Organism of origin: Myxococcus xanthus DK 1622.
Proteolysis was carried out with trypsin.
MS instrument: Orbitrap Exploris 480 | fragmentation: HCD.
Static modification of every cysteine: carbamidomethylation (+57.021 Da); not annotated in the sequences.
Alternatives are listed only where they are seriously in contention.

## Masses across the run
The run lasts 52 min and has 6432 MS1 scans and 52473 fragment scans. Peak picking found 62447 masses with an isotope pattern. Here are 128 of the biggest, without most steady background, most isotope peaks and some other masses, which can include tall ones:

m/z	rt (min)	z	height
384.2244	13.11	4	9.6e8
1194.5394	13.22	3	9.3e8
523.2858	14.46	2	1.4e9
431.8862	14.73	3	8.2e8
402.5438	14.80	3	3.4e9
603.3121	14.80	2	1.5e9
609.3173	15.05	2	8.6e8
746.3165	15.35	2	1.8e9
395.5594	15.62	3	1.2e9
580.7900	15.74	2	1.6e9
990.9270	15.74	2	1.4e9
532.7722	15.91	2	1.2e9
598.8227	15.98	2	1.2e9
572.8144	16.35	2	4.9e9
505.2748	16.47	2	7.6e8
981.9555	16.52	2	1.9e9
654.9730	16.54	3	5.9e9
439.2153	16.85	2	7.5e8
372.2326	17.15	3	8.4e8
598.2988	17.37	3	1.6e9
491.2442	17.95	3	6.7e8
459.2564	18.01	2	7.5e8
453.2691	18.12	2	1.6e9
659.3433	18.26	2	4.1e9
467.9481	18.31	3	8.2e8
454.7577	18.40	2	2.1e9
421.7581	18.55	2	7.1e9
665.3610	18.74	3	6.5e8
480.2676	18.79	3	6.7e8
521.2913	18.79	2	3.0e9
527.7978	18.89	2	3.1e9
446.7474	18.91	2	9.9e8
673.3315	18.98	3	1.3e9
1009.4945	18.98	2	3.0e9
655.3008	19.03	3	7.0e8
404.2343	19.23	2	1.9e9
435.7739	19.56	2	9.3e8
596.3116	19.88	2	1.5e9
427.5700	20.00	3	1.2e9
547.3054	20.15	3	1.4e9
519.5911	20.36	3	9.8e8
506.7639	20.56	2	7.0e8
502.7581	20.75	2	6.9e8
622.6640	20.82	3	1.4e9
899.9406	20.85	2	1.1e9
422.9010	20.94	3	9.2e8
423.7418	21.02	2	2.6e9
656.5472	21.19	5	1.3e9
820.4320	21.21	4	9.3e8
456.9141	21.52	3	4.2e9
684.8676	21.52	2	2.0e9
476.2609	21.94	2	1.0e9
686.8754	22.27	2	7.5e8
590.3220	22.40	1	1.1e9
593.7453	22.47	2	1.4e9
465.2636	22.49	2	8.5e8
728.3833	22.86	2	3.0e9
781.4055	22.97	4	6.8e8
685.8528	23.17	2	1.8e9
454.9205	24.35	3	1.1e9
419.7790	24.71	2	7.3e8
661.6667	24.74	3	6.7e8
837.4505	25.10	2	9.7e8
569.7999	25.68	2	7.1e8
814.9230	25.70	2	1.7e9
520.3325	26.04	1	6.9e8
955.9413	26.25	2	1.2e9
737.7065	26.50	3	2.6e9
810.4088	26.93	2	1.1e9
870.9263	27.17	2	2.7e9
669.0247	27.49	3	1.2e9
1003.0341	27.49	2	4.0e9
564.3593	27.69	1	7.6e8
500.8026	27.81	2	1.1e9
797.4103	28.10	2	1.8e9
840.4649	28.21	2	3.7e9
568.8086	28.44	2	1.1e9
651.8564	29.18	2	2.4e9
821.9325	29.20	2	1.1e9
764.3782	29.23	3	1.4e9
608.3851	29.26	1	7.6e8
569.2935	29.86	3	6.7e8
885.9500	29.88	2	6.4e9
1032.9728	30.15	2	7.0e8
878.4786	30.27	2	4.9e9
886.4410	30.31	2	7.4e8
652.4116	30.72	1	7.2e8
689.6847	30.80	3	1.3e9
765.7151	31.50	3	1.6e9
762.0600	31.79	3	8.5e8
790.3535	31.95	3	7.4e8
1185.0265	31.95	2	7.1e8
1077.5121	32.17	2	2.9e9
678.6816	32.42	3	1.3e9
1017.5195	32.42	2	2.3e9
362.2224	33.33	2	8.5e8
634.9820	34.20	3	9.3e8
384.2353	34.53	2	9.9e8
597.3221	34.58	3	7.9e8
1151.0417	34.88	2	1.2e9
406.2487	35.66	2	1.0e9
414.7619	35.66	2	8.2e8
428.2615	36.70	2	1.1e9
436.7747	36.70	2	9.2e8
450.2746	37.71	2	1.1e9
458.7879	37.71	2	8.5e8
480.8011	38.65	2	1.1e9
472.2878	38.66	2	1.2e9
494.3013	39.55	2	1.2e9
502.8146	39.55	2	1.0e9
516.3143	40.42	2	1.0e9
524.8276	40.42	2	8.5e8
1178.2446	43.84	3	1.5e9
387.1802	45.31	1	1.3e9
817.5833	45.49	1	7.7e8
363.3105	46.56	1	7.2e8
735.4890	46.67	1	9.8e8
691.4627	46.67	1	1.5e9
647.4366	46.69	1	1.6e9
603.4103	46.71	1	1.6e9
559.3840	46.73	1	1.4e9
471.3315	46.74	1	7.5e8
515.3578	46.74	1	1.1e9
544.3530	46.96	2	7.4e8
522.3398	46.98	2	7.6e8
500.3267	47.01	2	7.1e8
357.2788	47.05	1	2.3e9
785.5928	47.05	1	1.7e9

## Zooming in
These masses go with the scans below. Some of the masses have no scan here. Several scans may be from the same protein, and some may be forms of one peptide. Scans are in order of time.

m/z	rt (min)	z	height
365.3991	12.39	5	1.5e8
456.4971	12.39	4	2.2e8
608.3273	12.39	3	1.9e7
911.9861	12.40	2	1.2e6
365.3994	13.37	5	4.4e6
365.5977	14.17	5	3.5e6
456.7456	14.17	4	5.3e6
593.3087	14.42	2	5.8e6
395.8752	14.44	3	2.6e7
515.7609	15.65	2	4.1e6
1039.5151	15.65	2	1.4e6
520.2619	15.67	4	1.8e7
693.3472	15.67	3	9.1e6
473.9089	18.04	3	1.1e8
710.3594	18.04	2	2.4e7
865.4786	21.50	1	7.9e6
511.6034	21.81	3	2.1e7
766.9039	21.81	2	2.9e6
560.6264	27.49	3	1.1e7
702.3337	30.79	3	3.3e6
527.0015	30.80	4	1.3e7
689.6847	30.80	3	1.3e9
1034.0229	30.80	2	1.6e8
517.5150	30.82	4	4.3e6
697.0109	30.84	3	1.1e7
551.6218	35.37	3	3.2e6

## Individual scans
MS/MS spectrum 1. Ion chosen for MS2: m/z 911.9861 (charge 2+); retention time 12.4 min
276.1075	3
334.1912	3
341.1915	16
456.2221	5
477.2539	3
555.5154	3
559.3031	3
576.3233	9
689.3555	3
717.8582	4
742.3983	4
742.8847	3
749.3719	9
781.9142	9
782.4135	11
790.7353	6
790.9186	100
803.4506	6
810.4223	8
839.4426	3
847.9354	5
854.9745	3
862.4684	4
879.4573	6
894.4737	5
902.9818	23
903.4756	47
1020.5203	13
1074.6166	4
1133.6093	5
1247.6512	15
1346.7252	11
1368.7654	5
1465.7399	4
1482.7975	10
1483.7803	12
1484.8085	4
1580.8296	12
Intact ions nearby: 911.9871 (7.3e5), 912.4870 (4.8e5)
Suggested sequence: NKPHVNIGTIGHVDHGK (very strong)
Annotated peaks: {"internal-PHV": 334.1912, "y3+": 341.1915, "y4+": 456.2221, "b4+": 477.2539, "b5-NH3+": 559.3031, "b5+": 576.3233, "y14++": 742.3983, "y7+": 749.3719, "y15-H2O++": 781.9142, "y15-NH3++": 782.4135, "y15++": 790.9186, "b7+": 803.4506, "b15++": 810.4223, "y16++": 854.9745, "y8+": 862.4684, "prec-H2O++": 902.9818, "prec-NH3++": 903.4756, "y10+": 1020.5203, "b10+": 1074.6166, "y11+": 1133.6093, "y12+": 1247.6512, "y13+": 1346.7252, "b14-NH3+": 1465.7399, "b14+": 1482.7975, "y14+": 1483.7803, "y15+": 1580.8296}

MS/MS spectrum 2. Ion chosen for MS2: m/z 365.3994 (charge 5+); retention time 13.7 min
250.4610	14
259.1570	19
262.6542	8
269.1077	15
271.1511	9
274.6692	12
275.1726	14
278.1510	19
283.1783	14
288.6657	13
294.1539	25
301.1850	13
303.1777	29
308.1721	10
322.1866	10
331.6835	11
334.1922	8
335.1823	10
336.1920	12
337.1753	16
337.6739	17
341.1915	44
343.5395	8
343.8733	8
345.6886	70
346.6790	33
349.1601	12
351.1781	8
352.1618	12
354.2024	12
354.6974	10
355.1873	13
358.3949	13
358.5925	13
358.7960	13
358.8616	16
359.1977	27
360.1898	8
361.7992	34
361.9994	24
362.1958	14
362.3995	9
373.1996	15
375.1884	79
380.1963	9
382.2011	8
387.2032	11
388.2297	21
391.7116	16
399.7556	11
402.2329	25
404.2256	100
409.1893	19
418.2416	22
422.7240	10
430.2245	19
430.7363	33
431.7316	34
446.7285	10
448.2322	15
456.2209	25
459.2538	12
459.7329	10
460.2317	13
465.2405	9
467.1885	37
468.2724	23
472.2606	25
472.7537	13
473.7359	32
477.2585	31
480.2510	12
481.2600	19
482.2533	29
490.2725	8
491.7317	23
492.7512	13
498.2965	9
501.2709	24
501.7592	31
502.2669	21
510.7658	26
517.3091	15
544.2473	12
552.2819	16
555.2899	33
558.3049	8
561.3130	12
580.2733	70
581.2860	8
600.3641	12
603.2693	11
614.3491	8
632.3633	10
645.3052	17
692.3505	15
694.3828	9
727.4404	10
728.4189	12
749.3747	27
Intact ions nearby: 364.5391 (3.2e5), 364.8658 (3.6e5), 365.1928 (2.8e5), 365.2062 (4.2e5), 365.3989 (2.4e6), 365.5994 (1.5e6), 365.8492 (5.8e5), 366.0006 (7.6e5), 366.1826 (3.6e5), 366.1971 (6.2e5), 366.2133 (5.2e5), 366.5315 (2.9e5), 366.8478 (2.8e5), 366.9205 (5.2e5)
Same neutral mass as scan 1, in a different charge state. Recurring here: scan 1's b4+, y3+, y4+ and y7+.
Suggested sequence: NKPHVNIGTIGHVDHGK (very strong)
Annotated peaks: {"y7+++": 250.4610, "y5++": 278.1510, "b5++": 288.6657, "internal-IGH": 308.1721, "b3-H2O+": 322.1866, "b6-NH3++": 337.1753, "y6-H2O++": 337.6739, "y3+": 341.1915, "b6++": 345.6886, "y6++": 346.6790, "internal-HVN": 351.1781, "internal-HVD": 352.1618, "prec-H2O^5": 361.7992, "prec-NH3^5": 361.9994, "y7++": 375.1884, "b7++": 402.2329, "y8-H2O++": 422.7240, "b8++": 430.7363, "y8++": 431.7316, "internal-PHVN": 448.2322, "y4+": 456.2209, "b4-H2O+": 459.2538, "b4-NH3+": 460.2317, "b9-H2O++": 472.2606, "b9-NH3++": 472.7537, "y9-NH3++": 473.7359, "b4+": 477.2585, "b9++": 481.2600, "y9++": 482.2533, "y10-H2O++": 501.7592, "y10++": 510.7658, "y5+": 555.2899, "internal-PHVNI": 561.3130, "y6+": 692.3505, "y7+": 749.3747}
Probable second peptide in the scan: HAEELITAGR/3 at m/z 366.20, with y3+ 303.1777, y4+ 404.2256, b4+ 467.1885, y5+ 517.3091, b5+ 580.2733

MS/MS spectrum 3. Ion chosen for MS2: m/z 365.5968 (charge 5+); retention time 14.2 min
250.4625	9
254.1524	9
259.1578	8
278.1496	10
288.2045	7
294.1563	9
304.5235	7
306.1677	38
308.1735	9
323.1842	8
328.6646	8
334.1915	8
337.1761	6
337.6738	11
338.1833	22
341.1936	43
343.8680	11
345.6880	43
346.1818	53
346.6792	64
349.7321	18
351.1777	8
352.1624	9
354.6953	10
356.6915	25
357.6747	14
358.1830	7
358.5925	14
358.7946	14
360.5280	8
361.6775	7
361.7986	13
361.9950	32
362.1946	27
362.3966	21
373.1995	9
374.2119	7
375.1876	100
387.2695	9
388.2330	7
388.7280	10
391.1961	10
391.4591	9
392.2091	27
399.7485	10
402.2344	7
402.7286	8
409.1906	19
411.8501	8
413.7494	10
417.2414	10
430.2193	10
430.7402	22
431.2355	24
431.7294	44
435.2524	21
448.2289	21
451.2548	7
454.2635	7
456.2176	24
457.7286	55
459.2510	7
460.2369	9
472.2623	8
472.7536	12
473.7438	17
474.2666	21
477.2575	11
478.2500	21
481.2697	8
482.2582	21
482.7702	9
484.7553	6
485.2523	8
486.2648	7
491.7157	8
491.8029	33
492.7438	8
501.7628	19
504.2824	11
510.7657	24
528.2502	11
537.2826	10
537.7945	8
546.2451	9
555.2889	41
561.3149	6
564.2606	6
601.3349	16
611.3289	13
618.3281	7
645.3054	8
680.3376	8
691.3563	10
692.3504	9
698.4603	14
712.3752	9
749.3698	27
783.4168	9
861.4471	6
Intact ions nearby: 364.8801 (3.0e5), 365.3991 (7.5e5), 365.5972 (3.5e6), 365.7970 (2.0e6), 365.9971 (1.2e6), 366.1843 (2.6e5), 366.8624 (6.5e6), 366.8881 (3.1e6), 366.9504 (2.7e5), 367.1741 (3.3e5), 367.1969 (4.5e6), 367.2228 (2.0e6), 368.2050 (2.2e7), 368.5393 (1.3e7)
Compared with scan 2, this peptide measures about 0.99 Da heavier. The peaks in common include scan 2's y6+, y6++, y7+, y7++, y7+++, y8++, y9++ and y10++. Shifted by that mass, divided by the ion's charge: scan 2's b6++ to 346.1818, b7++ to 402.7286, b8++ to 431.2355.
Suggested sequence: NKPHVN[Deamidated]IGTIGHVDHGK (weak) or N[Deamidated]KPHVNIGTIGHVDHGK (weak)
The doubt is over which residue is modified.
Annotated peaks under the best match: {"y7+++": 250.4625, "y5++": 278.1496, "internal-GHV": 294.1563, "internal-IGH": 308.1735, "y3-H2O+": 323.1842, "b6-H2O++": 337.1761, "y6-H2O++": 337.6738, "y3+": 341.1936, "b6++": 346.1818, "y6++": 346.6792, "internal-HVN[Deamidated]": 352.1624, "prec-H2O^5": 361.9950, "prec-NH3^5": 362.1946, "prec-NH3^5 iso1": 362.3966, "y7++": 375.1876, "b7++": 402.7286, "b8++": 431.2355, "y8++": 431.7294, "y4+": 456.2176, "b4-H2O+": 459.2510, "b4-NH3+": 460.2369, "b9-H2O++": 472.7536, "y9-NH3++": 473.7438, "b4+": 477.2575, "y9++": 482.2582, "y10-H2O++": 501.7628, "y10++": 510.7657, "y5-H2O+": 537.2826, "y5+": 555.2889, "b6+": 691.3563, "y6+": 692.3504, "y7+": 749.3698, "b8+": 861.4471}

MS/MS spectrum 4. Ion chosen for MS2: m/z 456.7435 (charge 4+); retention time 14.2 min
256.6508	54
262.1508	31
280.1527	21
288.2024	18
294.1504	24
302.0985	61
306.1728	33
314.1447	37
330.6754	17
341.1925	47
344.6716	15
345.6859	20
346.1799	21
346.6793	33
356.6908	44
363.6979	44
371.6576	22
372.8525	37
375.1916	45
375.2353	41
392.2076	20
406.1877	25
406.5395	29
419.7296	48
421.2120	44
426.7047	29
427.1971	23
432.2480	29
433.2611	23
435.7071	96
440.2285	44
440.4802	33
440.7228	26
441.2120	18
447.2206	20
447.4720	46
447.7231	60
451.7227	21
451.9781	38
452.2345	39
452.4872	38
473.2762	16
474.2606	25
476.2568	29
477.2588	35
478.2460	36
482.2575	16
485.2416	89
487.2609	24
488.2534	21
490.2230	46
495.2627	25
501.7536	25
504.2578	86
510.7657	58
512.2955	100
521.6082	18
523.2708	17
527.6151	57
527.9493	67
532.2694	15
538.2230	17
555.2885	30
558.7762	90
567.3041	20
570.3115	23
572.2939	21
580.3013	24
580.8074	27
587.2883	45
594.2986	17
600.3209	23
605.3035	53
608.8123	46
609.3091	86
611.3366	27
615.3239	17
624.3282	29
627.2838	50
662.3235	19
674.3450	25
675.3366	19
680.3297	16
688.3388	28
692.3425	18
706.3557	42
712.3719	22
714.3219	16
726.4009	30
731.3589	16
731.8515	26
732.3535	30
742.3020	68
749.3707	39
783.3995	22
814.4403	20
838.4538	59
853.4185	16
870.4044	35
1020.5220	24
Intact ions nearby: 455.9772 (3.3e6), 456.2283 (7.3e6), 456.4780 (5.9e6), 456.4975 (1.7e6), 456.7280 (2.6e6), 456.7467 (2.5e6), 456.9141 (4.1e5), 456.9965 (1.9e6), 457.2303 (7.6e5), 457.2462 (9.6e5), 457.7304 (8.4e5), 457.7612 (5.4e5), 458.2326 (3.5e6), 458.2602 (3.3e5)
Relative to scan 2, this peptide measures about 0.98 Da heavier. Recurring here: scan 2's y3+, y5+, y6+, y6++, y7+, y7++, y9++ and y10++. Moved by the same mass, divided by the ion's charge: scan 2's b4+ to 478.2460, b6++ to 346.1799.
Suggested sequence: N[Deamidated]KPHVNIGTIGHVDHGK (moderate) or NKPHVN[Deamidated]IGTIGHVDHGK (very weak)
The doubt is over which residue is modified.
Annotated peaks under the best match: {"b5-H2O++": 280.1527, "y3+": 341.1925, "b6++": 346.1799, "y6++": 346.6793, "y7++": 375.1916, "prec-H2O++++": 452.2345, "prec-NH3++++": 452.4872, "b4+": 478.2460, "y9++": 482.2575, "b14+++": 495.2627, "y10-H2O++": 501.7536, "y10++": 510.7657, "y15+++": 527.6151, "y15+++ iso1": 527.9493, "y5+": 555.2885, "y11++": 567.3041, "y16+++": 570.3115, "y12-H2O++": 615.3239, "y12++": 624.3282, "y6-H2O+": 674.3450, "y6+": 692.3425, "y7-H2O+": 731.3589, "y7-NH3+": 732.3535, "y7+": 749.3707, "y10+": 1020.5220}

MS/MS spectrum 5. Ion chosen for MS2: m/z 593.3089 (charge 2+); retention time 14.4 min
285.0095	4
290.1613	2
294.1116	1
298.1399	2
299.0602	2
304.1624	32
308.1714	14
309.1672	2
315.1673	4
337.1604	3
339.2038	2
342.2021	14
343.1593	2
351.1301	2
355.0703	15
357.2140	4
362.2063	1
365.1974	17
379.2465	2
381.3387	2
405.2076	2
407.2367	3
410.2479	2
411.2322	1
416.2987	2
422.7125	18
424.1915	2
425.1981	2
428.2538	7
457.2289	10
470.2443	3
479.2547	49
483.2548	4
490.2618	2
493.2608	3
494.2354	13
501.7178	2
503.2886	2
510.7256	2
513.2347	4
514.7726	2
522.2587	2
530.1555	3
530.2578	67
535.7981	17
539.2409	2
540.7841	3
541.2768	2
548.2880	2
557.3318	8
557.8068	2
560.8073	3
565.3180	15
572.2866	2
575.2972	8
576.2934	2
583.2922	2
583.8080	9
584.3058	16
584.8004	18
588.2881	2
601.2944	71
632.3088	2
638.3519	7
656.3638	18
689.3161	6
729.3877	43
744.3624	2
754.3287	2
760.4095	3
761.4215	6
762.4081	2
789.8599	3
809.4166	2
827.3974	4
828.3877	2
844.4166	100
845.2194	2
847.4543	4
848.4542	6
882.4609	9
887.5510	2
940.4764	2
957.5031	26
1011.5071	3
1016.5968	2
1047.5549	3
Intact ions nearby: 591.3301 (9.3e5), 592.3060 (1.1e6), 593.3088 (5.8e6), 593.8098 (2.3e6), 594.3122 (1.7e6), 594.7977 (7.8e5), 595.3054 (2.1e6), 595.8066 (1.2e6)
Suggested sequence: DLIDKAPEER (very strong)
Annotated peaks: {"internal-APE": 298.1399, "y2+": 304.1624, "internal-DKA": 315.1673, "b3+": 342.2021, "internal-IDK": 357.2140, "y6++": 365.1974, "y7++": 422.7125, "internal-IDKA": 428.2538, "b4+": 457.2289, "y8-H2O++": 470.2443, "y8++": 479.2547, "y4-NH3+": 513.2347, "y4+": 530.2578, "y9++": 535.7981, "prec-H2O++": 584.3058, "prec-NH3++": 584.8004, "y5+": 601.2944, "b6-H2O+": 638.3519, "b6+": 656.3638, "y6+": 729.3877, "y7-NH3+": 827.3974, "y7+": 844.4166, "b8+": 882.4609, "y8-NH3+": 940.4764, "y8+": 957.5031, "b9+": 1011.5071}

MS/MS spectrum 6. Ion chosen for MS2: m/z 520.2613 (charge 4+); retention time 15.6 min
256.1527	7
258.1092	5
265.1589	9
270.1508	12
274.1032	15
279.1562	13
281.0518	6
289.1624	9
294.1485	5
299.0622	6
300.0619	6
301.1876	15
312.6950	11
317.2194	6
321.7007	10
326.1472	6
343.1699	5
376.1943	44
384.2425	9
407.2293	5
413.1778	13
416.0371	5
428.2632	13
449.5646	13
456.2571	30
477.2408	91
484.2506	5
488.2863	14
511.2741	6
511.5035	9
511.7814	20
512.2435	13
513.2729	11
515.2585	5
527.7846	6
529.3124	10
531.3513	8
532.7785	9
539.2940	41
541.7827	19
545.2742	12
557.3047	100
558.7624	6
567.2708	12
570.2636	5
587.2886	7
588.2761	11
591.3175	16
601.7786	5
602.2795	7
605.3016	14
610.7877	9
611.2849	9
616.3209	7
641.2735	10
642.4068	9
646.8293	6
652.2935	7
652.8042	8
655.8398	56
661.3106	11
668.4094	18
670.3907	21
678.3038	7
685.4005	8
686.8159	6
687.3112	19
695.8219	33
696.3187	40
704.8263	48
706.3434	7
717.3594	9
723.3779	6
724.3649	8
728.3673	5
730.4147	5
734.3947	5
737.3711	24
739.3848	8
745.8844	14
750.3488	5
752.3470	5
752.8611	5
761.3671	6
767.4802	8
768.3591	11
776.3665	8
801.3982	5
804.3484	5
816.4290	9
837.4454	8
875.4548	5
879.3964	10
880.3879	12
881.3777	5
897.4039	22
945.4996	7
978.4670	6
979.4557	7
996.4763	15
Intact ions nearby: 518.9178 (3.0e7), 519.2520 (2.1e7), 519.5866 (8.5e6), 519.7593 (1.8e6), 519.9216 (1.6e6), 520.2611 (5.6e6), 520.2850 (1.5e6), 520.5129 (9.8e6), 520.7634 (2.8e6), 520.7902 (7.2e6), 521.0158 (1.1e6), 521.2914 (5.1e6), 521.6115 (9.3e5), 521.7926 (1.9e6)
Suggested sequence: ERGITISTSHVEYQTSNR (very strong)
Annotated peaks: {"b5-H2O++": 270.1508, "b5++": 279.1562, "y2+": 289.1624, "y5-H2O++": 294.1485, "b3-NH3+": 326.1472, "b3+": 343.1699, "y3+": 376.1943, "internal-STSH": 413.1778, "a4+": 428.2632, "b4+": 456.2571, "y4+": 477.2408, "a5+": 529.3124, "b10-H2O++": 532.7785, "b5-H2O+": 539.2940, "b10++": 541.7827, "b5+": 557.3047, "y9-NH3++": 558.7624, "y9++": 567.2708, "y5-H2O+": 587.2886, "y5-NH3+": 588.2761, "b11++": 591.3175, "y10-H2O++": 601.7786, "y10-NH3++": 602.2795, "y5+": 605.3016, "y10++": 610.7877, "y10++ iso1": 611.2849, "b12-H2O++": 646.8293, "b12++": 655.8398, "y11++": 661.3106, "b6+": 670.3907, "y12-H2O++": 695.8219, "y12-NH3++": 696.3187, "y12++": 704.8263, "b13-H2O++": 728.3673, "b13++": 737.3711, "y6-H2O+": 750.3488, "y13-NH3++": 752.8611, "y13++": 761.3671, "y6+": 768.3591, "b14++": 801.3982, "y7-H2O+": 879.3964, "y7-NH3+": 880.3879, "y7+": 897.4039, "b9+": 945.4996, "y8-H2O+": 978.4670, "y8-NH3+": 979.4557, "y8+": 996.4763}
Probable second peptide in the scan: SGEVHTLLGK/2 at m/z 520.79, with b3+ 274.1032, y3+ 317.2194, y5+ 531.3513, y6+ 668.4094, b7+ 724.3649, y7+ 767.4802, b8+ 837.4454

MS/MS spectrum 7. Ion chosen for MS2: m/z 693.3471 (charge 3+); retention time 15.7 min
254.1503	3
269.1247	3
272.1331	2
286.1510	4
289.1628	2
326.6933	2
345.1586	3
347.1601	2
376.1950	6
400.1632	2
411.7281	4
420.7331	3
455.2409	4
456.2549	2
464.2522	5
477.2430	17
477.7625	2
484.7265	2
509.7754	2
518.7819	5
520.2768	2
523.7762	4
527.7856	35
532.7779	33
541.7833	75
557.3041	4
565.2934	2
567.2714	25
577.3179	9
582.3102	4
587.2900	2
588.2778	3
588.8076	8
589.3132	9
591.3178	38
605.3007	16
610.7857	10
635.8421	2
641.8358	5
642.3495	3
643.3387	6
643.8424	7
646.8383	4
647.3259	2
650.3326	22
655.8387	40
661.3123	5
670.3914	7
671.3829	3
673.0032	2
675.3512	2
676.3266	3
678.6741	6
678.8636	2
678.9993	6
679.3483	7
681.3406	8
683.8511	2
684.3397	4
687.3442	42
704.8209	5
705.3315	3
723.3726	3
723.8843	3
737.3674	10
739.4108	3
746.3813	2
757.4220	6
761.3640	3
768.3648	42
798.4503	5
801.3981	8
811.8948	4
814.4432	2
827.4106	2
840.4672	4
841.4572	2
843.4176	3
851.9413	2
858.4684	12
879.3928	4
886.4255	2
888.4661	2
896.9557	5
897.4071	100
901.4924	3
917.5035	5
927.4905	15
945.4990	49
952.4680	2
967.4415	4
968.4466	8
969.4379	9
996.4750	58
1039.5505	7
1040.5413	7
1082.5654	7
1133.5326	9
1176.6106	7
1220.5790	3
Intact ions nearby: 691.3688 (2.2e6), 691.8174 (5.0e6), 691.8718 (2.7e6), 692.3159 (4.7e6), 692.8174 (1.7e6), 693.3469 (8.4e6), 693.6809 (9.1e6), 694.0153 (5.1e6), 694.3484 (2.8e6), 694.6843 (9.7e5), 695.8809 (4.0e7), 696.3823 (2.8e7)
Same neutral mass as scan 6, in a different charge state and at about the same time. Shared peaks include scan 6's y6+, y7+, y8+, y9++, y10++, y11++, y12++ and y13++.
Suggested sequence: ERGITISTSHVEYQTSNR (very strong)
Annotated peaks: {"b2-NH3+": 269.1247, "y2-NH3+": 272.1331, "b2+": 286.1510, "y2+": 289.1628, "b6-H2O++": 326.6933, "y3+": 376.1950, "b8-H2O++": 420.7331, "b4+": 456.2549, "b9-H2O++": 464.2522, "y4+": 477.2430, "b10-H2O++": 532.7779, "b10++": 541.7833, "b5+": 557.3041, "y9++": 567.2714, "b11-H2O++": 582.3102, "y5-H2O+": 587.2900, "y5-NH3+": 588.2778, "b11++": 591.3178, "y5+": 605.3007, "y10++": 610.7857, "b12-H2O++": 646.8383, "b12-NH3++": 647.3259, "y17+++": 650.3326, "b12++": 655.8387, "y11++": 661.3123, "b6+": 670.3914, "prec-H2O+++": 687.3442, "y12++": 704.8209, "b13++": 737.3674, "b7-H2O+": 739.4108, "b7+": 757.4220, "y13++": 761.3640, "y6+": 768.3648, "b14++": 801.3981, "y14++": 811.8948, "b8-H2O+": 840.4672, "b15-NH3++": 843.4176, "b8+": 858.4684, "y7-H2O+": 879.3928, "b16-H2O++": 886.4255, "y16++": 896.9557, "y7+": 897.4071, "a9+": 917.5035, "b9-H2O+": 927.4905, "b9+": 945.4990, "b17++": 952.4680, "y8+": 996.4750, "b10+": 1082.5654, "y9+": 1133.5326, "y10+": 1220.5790}

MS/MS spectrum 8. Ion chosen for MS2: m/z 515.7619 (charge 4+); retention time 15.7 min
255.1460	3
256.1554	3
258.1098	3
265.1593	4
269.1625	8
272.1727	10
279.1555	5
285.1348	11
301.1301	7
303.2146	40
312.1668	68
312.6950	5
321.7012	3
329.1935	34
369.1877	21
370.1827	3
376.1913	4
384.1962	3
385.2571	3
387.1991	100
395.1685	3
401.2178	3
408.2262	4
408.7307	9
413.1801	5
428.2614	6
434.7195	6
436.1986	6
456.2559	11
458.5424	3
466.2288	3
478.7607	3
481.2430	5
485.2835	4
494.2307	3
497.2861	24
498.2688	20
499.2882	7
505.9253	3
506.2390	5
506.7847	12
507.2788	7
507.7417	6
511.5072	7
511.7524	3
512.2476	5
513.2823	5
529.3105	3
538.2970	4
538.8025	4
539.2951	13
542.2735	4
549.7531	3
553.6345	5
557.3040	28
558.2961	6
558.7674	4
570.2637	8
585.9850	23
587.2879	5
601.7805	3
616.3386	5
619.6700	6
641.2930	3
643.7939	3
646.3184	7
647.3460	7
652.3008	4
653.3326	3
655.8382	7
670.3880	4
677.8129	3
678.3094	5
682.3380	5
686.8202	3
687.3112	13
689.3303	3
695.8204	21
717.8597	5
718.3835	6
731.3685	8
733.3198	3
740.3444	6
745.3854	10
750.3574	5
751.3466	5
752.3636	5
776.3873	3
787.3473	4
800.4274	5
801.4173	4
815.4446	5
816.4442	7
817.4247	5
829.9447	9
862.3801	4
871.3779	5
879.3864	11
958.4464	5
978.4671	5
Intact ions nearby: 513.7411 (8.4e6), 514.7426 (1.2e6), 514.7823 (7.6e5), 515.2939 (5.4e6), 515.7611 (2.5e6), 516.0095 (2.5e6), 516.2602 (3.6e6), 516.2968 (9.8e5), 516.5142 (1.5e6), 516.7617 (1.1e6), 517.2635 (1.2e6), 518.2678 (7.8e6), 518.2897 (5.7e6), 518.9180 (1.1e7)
Against scan 6, the neutral mass is about 18.00 Da lighter. Recurring here: that scan's b4+, b5+, b5++, b6+, b12++ and y3+. Shifted by that mass, divided by the ion's charge: that scan's y6+ to 750.3574, y7+ to 879.3864, y8+ to 978.4671, y10++ to 601.7805, y11++ to 652.3008.
Suggested sequence: ERGITISTSHVEYQT[Dehydrated]SNR (moderate) or ERGITISTSHVEYQTS[Dehydrated]NR (very weak)
The doubt is over which residue is modified.
Annotated peaks under the best match: {"b5++": 279.1555, "y3+": 376.1913, "internal-STSH": 413.1801, "a4+": 428.2614, "b4+": 456.2559, "prec-NH3++++": 511.5072, "a5+": 529.3105, "b5-H2O+": 539.2951, "y9-NH3++": 549.7531, "b5+": 557.3040, "y5-NH3+": 570.2637, "y5+": 587.2879, "y10++": 601.7805, "y11-NH3++": 643.7939, "y11++": 652.3008, "b12++": 655.8382, "b6+": 670.3880, "y12-H2O++": 686.8202, "y12-NH3++": 687.3112, "y12++": 695.8204, "y6-NH3+": 733.3198, "y6+": 750.3574, "y13++": 752.3636, "y7+": 879.3864, "y8+": 978.4671}

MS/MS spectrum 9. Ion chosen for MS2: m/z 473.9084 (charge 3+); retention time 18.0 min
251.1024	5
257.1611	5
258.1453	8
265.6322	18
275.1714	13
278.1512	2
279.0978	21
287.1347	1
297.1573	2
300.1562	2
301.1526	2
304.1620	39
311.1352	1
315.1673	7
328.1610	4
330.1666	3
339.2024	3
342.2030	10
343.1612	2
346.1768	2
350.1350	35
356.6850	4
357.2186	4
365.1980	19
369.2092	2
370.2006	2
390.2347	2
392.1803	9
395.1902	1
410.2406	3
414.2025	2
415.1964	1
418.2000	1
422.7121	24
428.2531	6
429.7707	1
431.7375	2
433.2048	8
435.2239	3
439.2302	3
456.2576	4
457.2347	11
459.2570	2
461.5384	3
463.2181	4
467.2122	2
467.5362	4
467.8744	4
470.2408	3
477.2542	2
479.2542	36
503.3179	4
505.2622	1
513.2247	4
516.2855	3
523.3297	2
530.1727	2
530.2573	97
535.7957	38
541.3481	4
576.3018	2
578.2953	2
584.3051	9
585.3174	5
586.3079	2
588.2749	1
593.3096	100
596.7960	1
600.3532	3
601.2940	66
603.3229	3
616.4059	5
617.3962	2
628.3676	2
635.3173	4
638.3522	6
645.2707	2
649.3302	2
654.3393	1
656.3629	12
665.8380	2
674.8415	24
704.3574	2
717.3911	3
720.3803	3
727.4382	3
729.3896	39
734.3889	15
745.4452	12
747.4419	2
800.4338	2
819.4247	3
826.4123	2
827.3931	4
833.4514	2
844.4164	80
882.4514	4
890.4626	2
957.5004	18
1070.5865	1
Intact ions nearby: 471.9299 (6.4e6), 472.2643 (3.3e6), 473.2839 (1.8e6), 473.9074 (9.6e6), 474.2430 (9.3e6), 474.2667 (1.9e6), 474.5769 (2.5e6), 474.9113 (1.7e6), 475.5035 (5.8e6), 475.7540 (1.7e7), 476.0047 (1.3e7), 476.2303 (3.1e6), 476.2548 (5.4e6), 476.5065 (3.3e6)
Against scan 5, this peptide measures about 234.10 Da heavier. Recurring here: that scan's y5+, y6+, y6++, y7+, y7++, y8+, y8++ and y9++. Moved by the same mass: that scan's b3+ to 576.3018 (b5+ here), b6+ to 890.4626 (b8+ here).
Suggested sequence: AYDLIDKAPEER (very strong)
Annotated peaks: {"internal-YD-CO": 251.1024, "y4++": 265.6322, "internal-YD": 279.0978, "y2-NH3+": 287.1347, "y5++": 301.1526, "y2+": 304.1620, "internal-DKA": 315.1673, "internal-DLI": 342.2030, "b3+": 350.1350, "y6-NH3++": 356.6850, "y6++": 365.1980, "internal-YDL": 392.1803, "y7-NH3++": 414.2025, "y3-H2O+": 415.1964, "y7++": 422.7121, "internal-IDKA": 428.2531, "y3+": 433.2048, "a4+": 435.2239, "b4+": 463.2181, "y8++": 479.2542, "internal-YDLI": 505.2622, "y4+": 530.2573, "y9++": 535.7957, "b5+": 576.3018, "y10-H2O++": 584.3051, "y10++": 593.3096, "y5+": 601.2940, "y11-H2O++": 665.8380, "y11++": 674.8415, "y6+": 729.3896, "b7+": 819.4247, "y7-H2O+": 826.4123, "y7-NH3+": 827.3931, "y7+": 844.4164, "b8+": 890.4626, "y8+": 957.5004, "y9+": 1070.5865}

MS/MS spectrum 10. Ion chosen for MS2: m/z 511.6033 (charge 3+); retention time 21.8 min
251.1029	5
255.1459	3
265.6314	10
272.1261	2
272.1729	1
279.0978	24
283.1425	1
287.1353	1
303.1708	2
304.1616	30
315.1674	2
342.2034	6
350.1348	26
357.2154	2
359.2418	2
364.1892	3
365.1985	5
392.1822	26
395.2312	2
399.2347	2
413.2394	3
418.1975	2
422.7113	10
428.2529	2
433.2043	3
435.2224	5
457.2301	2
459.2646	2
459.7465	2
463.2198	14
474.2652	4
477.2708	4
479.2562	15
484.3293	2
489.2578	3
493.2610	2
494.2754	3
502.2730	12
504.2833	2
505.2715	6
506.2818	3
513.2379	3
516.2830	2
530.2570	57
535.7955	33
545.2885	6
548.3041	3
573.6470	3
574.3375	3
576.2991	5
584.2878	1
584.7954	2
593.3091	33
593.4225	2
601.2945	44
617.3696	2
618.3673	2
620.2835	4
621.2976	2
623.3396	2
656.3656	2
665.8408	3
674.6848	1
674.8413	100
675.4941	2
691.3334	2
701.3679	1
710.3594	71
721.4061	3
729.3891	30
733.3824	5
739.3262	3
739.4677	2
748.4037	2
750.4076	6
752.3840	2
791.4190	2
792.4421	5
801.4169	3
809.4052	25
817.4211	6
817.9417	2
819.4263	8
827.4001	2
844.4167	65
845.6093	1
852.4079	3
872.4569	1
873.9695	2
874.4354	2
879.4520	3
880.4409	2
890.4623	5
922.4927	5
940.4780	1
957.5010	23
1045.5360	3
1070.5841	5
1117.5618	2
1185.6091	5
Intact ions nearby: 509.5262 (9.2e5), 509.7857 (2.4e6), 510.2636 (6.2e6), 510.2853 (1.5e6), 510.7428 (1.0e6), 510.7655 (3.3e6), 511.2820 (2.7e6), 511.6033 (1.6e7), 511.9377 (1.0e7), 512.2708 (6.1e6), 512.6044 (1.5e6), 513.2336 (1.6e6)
Against scan 9, this peptide measures about 113.08 Da heavier. Shared peaks include scan 9's y7+, y7++, y8+, y8++, y9+, y9++, y10++ and y11++. Moved by the same mass: scan 9's b3+ to 463.2198 (b4+ here), b4+ to 576.2991 (b5+ here).
Suggested sequence: LAYDLIDKAPEER (very strong)
Annotated peaks: {"internal-YD-CO": 251.1029, "y4++": 265.6314, "internal-YD": 279.0978, "y2-NH3+": 287.1353, "y2+": 304.1616, "internal-DKA": 315.1674, "internal-DLI": 342.2034, "internal-AYD": 350.1348, "internal-IDK": 357.2154, "y6++": 365.1985, "internal-YDL": 392.1822, "y7++": 422.7113, "internal-IDKA": 428.2529, "y3+": 433.2043, "a4+": 435.2224, "internal-DLID": 457.2301, "b4+": 463.2198, "y8++": 479.2562, "b9++": 502.2730, "y4+": 530.2570, "y9++": 535.7955, "a5+": 548.3041, "b5+": 576.2991, "y10-NH3++": 584.7954, "y10++": 593.3091, "y5+": 601.2945, "y11-H2O++": 665.8408, "y11++": 674.8413, "y12++": 710.3594, "y6+": 729.3891, "y7+": 844.4167, "y8-NH3+": 940.4780, "y8+": 957.5010, "y9+": 1070.5841, "y10+": 1185.6091}

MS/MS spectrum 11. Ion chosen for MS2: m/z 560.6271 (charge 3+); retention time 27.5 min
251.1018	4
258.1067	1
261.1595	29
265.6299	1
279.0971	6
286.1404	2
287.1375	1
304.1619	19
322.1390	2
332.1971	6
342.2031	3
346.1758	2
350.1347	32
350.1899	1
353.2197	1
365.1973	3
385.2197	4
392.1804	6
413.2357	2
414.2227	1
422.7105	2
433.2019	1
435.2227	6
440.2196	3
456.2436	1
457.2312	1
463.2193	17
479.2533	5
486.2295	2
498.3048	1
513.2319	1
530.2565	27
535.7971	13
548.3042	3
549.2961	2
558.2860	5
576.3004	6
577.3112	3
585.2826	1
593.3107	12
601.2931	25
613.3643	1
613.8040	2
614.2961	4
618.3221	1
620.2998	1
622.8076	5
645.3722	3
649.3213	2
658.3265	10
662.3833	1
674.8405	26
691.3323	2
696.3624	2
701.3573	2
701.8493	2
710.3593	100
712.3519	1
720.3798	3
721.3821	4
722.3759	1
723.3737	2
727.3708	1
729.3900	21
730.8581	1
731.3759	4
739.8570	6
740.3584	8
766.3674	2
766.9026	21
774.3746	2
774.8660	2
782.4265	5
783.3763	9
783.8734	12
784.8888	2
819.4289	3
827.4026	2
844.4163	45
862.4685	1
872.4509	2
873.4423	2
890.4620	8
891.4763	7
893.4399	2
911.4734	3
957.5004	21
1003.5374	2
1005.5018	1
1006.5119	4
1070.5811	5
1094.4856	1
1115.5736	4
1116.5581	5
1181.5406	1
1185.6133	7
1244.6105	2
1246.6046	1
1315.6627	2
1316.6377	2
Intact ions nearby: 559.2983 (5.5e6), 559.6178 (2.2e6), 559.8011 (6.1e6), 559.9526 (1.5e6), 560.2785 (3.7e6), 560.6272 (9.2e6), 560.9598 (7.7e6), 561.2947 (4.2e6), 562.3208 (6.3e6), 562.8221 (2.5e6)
Against scan 10, this peptide measures about 147.07 Da heavier. Shared peaks include scan 10's y8+, y8++, y9+, y9++, y10+, y10++, y11++ and y12++. Moved by the same mass: scan 10's b5+ to 723.3737 (b6+ here).
Suggested sequence: FLAYDLIDKAPEER (very strong)
Annotated peaks: {"internal-YD-CO": 251.1018, "b2+": 261.1595, "y4++": 265.6299, "internal-YD": 279.0971, "y2-NH3+": 287.1375, "y2+": 304.1619, "b3+": 332.1971, "internal-DLI": 342.2031, "internal-AYD": 350.1347, "y6++": 365.1973, "internal-YDL": 392.1804, "y7++": 422.7105, "y3+": 433.2019, "internal-DLID": 457.2312, "internal-LAYD": 463.2193, "y8++": 479.2533, "y4-NH3+": 513.2319, "y4+": 530.2565, "y9++": 535.7971, "y10++": 593.3107, "y5+": 601.2931, "y11++": 674.8405, "y12-H2O++": 701.3573, "y12-NH3++": 701.8493, "y12++": 710.3593, "b6+": 723.3737, "y6+": 729.3900, "y13++": 766.9026, "y7+": 844.4163, "y8+": 957.5004, "y9+": 1070.5811, "y10+": 1185.6133}

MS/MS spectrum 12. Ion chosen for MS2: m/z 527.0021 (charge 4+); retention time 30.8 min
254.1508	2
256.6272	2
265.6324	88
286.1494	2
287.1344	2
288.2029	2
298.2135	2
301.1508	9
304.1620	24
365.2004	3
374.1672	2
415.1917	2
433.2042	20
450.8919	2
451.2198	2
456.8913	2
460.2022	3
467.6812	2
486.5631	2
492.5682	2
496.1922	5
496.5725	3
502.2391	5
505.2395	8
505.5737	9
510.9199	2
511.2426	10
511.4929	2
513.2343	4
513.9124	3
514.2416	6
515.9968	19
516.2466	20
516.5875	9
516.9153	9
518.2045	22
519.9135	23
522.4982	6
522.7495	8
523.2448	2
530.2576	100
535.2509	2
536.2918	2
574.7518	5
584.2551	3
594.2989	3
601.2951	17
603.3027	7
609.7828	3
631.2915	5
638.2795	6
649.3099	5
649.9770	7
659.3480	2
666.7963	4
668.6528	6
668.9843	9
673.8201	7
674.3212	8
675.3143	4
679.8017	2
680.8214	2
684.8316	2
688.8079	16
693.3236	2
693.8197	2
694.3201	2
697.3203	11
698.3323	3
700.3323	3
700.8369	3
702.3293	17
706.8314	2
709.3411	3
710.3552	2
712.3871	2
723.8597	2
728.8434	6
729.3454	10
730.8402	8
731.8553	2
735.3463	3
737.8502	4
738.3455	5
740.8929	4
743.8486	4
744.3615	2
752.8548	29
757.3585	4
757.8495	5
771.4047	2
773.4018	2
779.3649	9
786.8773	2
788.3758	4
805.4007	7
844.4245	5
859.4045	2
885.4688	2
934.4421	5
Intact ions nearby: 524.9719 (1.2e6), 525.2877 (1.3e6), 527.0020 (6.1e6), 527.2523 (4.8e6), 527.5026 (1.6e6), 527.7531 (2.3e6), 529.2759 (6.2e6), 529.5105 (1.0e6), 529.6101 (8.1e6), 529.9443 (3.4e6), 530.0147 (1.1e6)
Relative to scan 11, the neutral mass is about 425.12 Da heavier. Recurring here: scan 11's y2+, y3+, y4+, y4++, y5+, y6++ and y7+.
Suggested sequence: TGGATFLAYDLIDKAPEER with a calcium ion in place of two protons (+37.947 Da); the site is not settled (strong)
Annotated peaks: {"y4-H2O++": 256.6272, "y4++": 265.6324, "y2-H2O+": 286.1494, "b4+": 287.1344, "y5++": 301.1508, "y2+": 304.1620, "y6++": 365.2004, "y3-H2O+": 415.1917, "y3+": 433.2042, "y12+++": 486.5631, "y4-NH3+": 513.2343, "prec-H2O++++": 522.4982, "prec-NH3++++": 522.7495, "y4+": 530.2576, "b6+": 535.2509, "y5+": 601.2951, "y18+++": 668.6528, "y18+++ iso1": 668.9843, "y11++": 693.8197, "y11++ iso1": 694.3201, "b14-H2O++": 743.8486, "b14++": 752.8548, "b15-H2O++": 779.3649, "b15++": 788.3758, "y7+": 844.4245, "y14++": 859.4045}

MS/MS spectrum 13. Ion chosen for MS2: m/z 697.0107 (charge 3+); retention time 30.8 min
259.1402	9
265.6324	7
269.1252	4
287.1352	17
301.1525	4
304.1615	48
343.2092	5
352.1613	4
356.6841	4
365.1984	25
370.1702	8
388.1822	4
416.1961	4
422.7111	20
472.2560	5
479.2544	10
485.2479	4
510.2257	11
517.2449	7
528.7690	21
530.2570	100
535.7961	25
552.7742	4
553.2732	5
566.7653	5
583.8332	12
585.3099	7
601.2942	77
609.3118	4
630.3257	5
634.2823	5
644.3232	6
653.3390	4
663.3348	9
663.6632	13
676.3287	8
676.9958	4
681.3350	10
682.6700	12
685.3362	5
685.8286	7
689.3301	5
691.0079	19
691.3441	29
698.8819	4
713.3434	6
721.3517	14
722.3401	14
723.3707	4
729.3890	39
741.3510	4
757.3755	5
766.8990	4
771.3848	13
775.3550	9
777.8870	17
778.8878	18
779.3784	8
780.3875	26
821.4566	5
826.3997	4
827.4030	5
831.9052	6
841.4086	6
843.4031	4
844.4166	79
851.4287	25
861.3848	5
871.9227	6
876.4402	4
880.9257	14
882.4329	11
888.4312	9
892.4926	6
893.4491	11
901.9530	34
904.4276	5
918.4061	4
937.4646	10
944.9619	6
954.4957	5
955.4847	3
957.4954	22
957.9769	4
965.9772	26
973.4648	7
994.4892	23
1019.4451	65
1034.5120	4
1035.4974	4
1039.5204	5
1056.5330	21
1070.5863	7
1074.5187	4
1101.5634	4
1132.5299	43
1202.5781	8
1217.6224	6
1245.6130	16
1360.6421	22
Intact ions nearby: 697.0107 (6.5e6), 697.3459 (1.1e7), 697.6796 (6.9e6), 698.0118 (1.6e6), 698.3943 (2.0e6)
Relative to scan 12, the neutral mass is about 15.97 Da lighter. Recurring here: scan 12's b4+, y2+, y4+, y4++, y5+, y5++, y6++ and y7+. Shifted by that mass, divided by the ion's charge: that scan's b15++ to 780.3875, y11++ to 685.8286, y14++ to 851.4287.
Suggested sequence: TGGATFLAYDLIDKAPEER and a sodium ion in place of a proton (+21.982 Da), position not fixed by the fragments (strong)
Annotated peaks: {"a4+": 259.1402, "y4++": 265.6324, "b4-H2O+": 269.1252, "b4+": 287.1352, "y5++": 301.1525, "y2+": 304.1615, "y6-NH3++": 356.6841, "y6++": 365.1984, "b5-H2O+": 370.1702, "b5+": 388.1822, "y7++": 422.7111, "y8++": 479.2544, "b6-H2O+": 517.2449, "y4+": 530.2570, "y9++": 535.7961, "y5+": 601.2942, "b7-H2O+": 630.3257, "y17+++": 644.3232, "y11++": 685.8286, "prec-H2O+++": 691.0079, "prec-NH3+++": 691.3441, "y12++": 721.3517, "y6+": 729.3890, "b15-H2O++": 771.3848, "y13++": 777.8870, "b15++": 780.3875, "y7-H2O+": 826.3997, "y7+": 844.4166, "y14++": 851.4287, "b9+": 882.4329, "y15++": 901.9530, "y16++": 937.4646, "y8+": 957.4954, "y17++": 965.9772, "y18++": 994.4892, "b10+": 1019.4451, "y9+": 1070.5863, "b11+": 1132.5299, "a12+": 1217.6224, "b12+": 1245.6130, "b13+": 1360.6421}

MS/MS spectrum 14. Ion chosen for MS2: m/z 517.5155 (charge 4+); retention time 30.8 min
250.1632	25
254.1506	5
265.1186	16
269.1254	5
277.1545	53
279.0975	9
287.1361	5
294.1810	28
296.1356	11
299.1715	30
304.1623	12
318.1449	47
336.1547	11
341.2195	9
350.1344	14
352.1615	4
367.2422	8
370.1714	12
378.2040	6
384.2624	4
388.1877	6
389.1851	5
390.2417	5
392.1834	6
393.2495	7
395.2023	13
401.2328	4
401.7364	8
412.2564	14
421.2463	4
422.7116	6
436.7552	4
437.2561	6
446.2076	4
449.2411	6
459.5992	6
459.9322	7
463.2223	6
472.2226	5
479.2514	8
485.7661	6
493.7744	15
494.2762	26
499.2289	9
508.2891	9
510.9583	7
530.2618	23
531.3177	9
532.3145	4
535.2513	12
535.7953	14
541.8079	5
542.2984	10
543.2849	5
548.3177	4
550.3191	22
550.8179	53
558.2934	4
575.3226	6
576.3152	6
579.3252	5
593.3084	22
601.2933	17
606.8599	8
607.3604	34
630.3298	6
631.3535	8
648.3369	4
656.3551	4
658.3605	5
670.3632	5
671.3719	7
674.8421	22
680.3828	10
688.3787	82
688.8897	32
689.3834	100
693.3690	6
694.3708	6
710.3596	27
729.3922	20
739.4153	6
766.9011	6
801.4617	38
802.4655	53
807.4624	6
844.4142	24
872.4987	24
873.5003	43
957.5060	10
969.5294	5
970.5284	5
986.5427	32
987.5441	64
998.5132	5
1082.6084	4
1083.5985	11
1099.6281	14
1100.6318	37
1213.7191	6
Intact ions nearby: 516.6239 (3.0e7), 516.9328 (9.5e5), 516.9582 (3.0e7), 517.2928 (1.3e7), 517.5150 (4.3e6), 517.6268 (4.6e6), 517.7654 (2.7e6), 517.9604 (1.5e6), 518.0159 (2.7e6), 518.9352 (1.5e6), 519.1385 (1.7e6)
Against scan 13, this peptide measures about 21.98 Da lighter. The peaks in common include scan 13's y4+, y5+, y6+, y7+, y7++, y8+, y8++ and y9++. Moved by the same mass, divided by the ion's charge: scan 13's y11++ to 674.8421, y12++ to 710.3596, y13++ to 766.9011.
Suggested sequence: TGGATFLAYDLIDKAPEER (very strong)
Annotated peaks: {"b4-H2O+": 269.1254, "b4+": 287.1361, "y2+": 304.1623, "b5-H2O+": 370.1714, "b5+": 388.1877, "y7++": 422.7116, "y8++": 479.2514, "y4+": 530.2618, "b6+": 535.2513, "y9++": 535.7953, "y10++": 593.3084, "y5+": 601.2933, "b7-H2O+": 630.3298, "b7+": 648.3369, "y11++": 674.8421, "y12++": 710.3596, "y6+": 729.3922, "y13++": 766.9011, "y7+": 844.4142, "y8+": 957.5060}
Probable second peptide in the scan: ATYLLNALGTHVFK/3 at m/z 516.62, with y2+ 294.1810, b3+ 336.1547, y3+ 393.2495, b4+ 449.2411, y5+ 631.3535, y6+ 688.3787, y7+ 801.4617, y8+ 872.4987, y9+ 986.5427, y10+ 1099.6281

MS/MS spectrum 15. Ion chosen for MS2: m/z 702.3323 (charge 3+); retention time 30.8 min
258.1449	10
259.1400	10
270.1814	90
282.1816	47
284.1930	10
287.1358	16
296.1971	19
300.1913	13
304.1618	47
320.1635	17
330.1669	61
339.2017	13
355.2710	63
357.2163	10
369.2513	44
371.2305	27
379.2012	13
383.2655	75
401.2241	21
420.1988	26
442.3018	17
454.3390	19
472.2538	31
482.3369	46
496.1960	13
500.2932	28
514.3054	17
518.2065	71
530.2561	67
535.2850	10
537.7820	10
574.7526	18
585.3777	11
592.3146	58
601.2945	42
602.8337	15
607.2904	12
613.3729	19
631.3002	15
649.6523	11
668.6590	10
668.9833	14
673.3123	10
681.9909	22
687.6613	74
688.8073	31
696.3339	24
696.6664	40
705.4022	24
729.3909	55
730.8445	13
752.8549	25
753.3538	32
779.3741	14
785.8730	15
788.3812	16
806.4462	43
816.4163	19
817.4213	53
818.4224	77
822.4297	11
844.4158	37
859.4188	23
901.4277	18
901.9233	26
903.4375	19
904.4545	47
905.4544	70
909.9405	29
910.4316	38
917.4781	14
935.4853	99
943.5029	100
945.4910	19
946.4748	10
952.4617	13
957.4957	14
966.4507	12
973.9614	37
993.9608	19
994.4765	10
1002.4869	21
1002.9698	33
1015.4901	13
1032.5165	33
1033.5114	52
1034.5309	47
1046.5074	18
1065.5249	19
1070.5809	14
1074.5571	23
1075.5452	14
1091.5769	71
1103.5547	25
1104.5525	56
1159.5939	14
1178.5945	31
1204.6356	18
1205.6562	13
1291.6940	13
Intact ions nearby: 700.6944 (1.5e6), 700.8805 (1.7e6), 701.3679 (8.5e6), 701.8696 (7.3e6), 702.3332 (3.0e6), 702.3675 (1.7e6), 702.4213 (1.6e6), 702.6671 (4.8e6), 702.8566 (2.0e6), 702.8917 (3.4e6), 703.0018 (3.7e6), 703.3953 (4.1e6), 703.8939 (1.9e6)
The same neutral mass as scan 12, in a different charge state and at about the same time. Shared peaks include scan 12's b4+, b14++, b15++, y2+, y4+, y5+, y7+ and y14++.
Suggested sequence: TGGATFLAYDLIDKAPEER plus a calcium ion in place of two protons (+37.947 Da), site not determined (strong)
Annotated peaks: {"a4+": 259.1400, "b4+": 287.1358, "y2+": 304.1618, "y4+": 530.2561, "y5+": 601.2945, "prec-H2O+++": 696.3339, "prec-NH3+++": 696.6664, "y6+": 729.3909, "b14++": 752.8549, "b14++ iso1": 753.3538, "b15-H2O++": 779.3741, "y13++": 785.8730, "b15++": 788.3812, "y7+": 844.4158, "y14++": 859.4188, "b17++": 901.4277, "b17++ iso1": 901.9233, "y15++": 909.9405, "y8+": 957.4957, "y17++": 973.9614, "y18-NH3++": 993.9608, "y18++": 1002.4869, "y9+": 1070.5809}

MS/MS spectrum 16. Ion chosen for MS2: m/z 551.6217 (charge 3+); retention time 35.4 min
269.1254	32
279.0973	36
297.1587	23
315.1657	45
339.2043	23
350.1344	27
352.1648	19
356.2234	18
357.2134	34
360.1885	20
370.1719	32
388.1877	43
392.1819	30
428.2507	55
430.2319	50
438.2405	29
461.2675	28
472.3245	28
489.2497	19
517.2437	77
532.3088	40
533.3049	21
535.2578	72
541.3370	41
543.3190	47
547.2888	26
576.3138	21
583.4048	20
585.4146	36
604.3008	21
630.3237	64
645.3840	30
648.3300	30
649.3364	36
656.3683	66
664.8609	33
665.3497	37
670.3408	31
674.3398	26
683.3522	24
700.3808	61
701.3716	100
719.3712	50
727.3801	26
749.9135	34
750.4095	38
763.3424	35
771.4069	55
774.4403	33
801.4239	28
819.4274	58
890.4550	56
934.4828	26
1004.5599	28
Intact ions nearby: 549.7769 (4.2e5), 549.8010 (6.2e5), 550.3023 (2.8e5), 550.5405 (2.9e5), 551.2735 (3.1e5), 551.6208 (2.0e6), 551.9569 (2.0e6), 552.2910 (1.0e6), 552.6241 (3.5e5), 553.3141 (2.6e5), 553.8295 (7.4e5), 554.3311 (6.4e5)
Compared with scan 14, the neutral mass is about 414.19 Da lighter. Shared peaks include scan 14's b5+, b6+ and b7+. Shifted by that mass: that scan's y7+ to 430.2319 (y4+ here), y8+ to 543.3190 (y5+ here).
Suggested sequence: TGGATFLAYDLIDKAP (strong)
Annotated peaks: {"b4-H2O+": 269.1254, "internal-DKA": 315.1657, "internal-AYD": 350.1344, "internal-IDK": 357.2134, "a5+": 360.1885, "b5-H2O+": 370.1719, "b5+": 388.1877, "internal-YDL": 392.1819, "internal-IDKA": 428.2507, "y4+": 430.2319, "b6-H2O+": 517.2437, "b6+": 535.2578, "y5+": 543.3190, "b7-H2O+": 630.3237, "b7+": 648.3300, "b8-H2O+": 701.3716, "b8+": 719.3712, "y8+": 934.4828}

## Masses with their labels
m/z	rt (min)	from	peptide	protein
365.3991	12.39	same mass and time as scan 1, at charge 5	NKPHVNIGTIGHVDHGK	tuf1 (or a close relative)
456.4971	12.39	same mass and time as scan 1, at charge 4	NKPHVNIGTIGHVDHGK	tuf1 (or a close relative)
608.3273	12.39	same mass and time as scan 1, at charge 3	NKPHVNIGTIGHVDHGK	tuf1 (or a close relative)
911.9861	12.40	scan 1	NKPHVNIGTIGHVDHGK	tuf1 (or a close relative)
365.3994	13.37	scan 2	NKPHVNIGTIGHVDHGK	tuf1 (or a close relative)
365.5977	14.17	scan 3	NKPHVN[Deamidated]IGTIGHVDHGK (site uncertain)	tuf1 (or a close relative)
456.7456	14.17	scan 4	N[Deamidated]KPHVNIGTIGHVDHGK (site uncertain)	tuf1 (or a close relative)
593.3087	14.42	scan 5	DLIDKAPEER	tuf1 (or a close relative)
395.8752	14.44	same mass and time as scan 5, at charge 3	DLIDKAPEER	tuf1 (or a close relative)
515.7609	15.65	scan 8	ERGITISTSHVEYQT[Dehydrated]SNR (site uncertain)	tuf1 (or a close relative)
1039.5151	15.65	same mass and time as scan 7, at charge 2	ERGITISTSHVEYQTSNR	tuf1 (or a close relative)
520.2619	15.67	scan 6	ERGITISTSHVEYQTSNR	tuf1 (or a close relative)
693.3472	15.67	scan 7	ERGITISTSHVEYQTSNR	tuf1 (or a close relative)
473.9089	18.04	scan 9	AYDLIDKAPEER	tuf1 (or a close relative)
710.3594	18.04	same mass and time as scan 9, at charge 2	AYDLIDKAPEER	tuf1 (or a close relative)
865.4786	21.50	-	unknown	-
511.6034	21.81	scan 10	LAYDLIDKAPEER	tuf1 (or a close relative)
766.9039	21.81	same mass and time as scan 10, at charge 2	LAYDLIDKAPEER	tuf1 (or a close relative)
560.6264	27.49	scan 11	FLAYDLIDKAPEER	tuf1 (or a close relative)
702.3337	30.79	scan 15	TGGATFLAYDLIDKAPEER + a calcium ion in place of two protons (+37.947 Da) (site open)	tuf1 (or a close relative)
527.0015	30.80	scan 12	TGGATFLAYDLIDKAPEER plus a calcium ion in place of two protons (+37.947 Da), site not determined	tuf1 (or a close relative)
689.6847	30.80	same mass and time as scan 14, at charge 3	TGGATFLAYDLIDKAPEER	tuf1 (or a close relative)
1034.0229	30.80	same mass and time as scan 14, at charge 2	TGGATFLAYDLIDKAPEER	tuf1 (or a close relative)
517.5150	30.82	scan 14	TGGATFLAYDLIDKAPEER	tuf1 (or a close relative)
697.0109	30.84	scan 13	TGGATFLAYDLIDKAPEER, carrying a sodium ion in place of a proton (+21.982 Da) at an undetermined site	tuf1 (or a close relative)
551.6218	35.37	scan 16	TGGATFLAYDLIDKAP	tuf1 (or a close relative)

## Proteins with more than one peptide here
- Scans 1, 2, 3, 4, 5, 6, 7, 8, 9, 10, 11, 12, 13, 14, 15 and 16: 8 peptides of Elongation factor Tu 1 (tuf1, Q1D7V1). These scans cover residues 9-25 and 39-75 of its 396 residues. Each could also come from a close relative.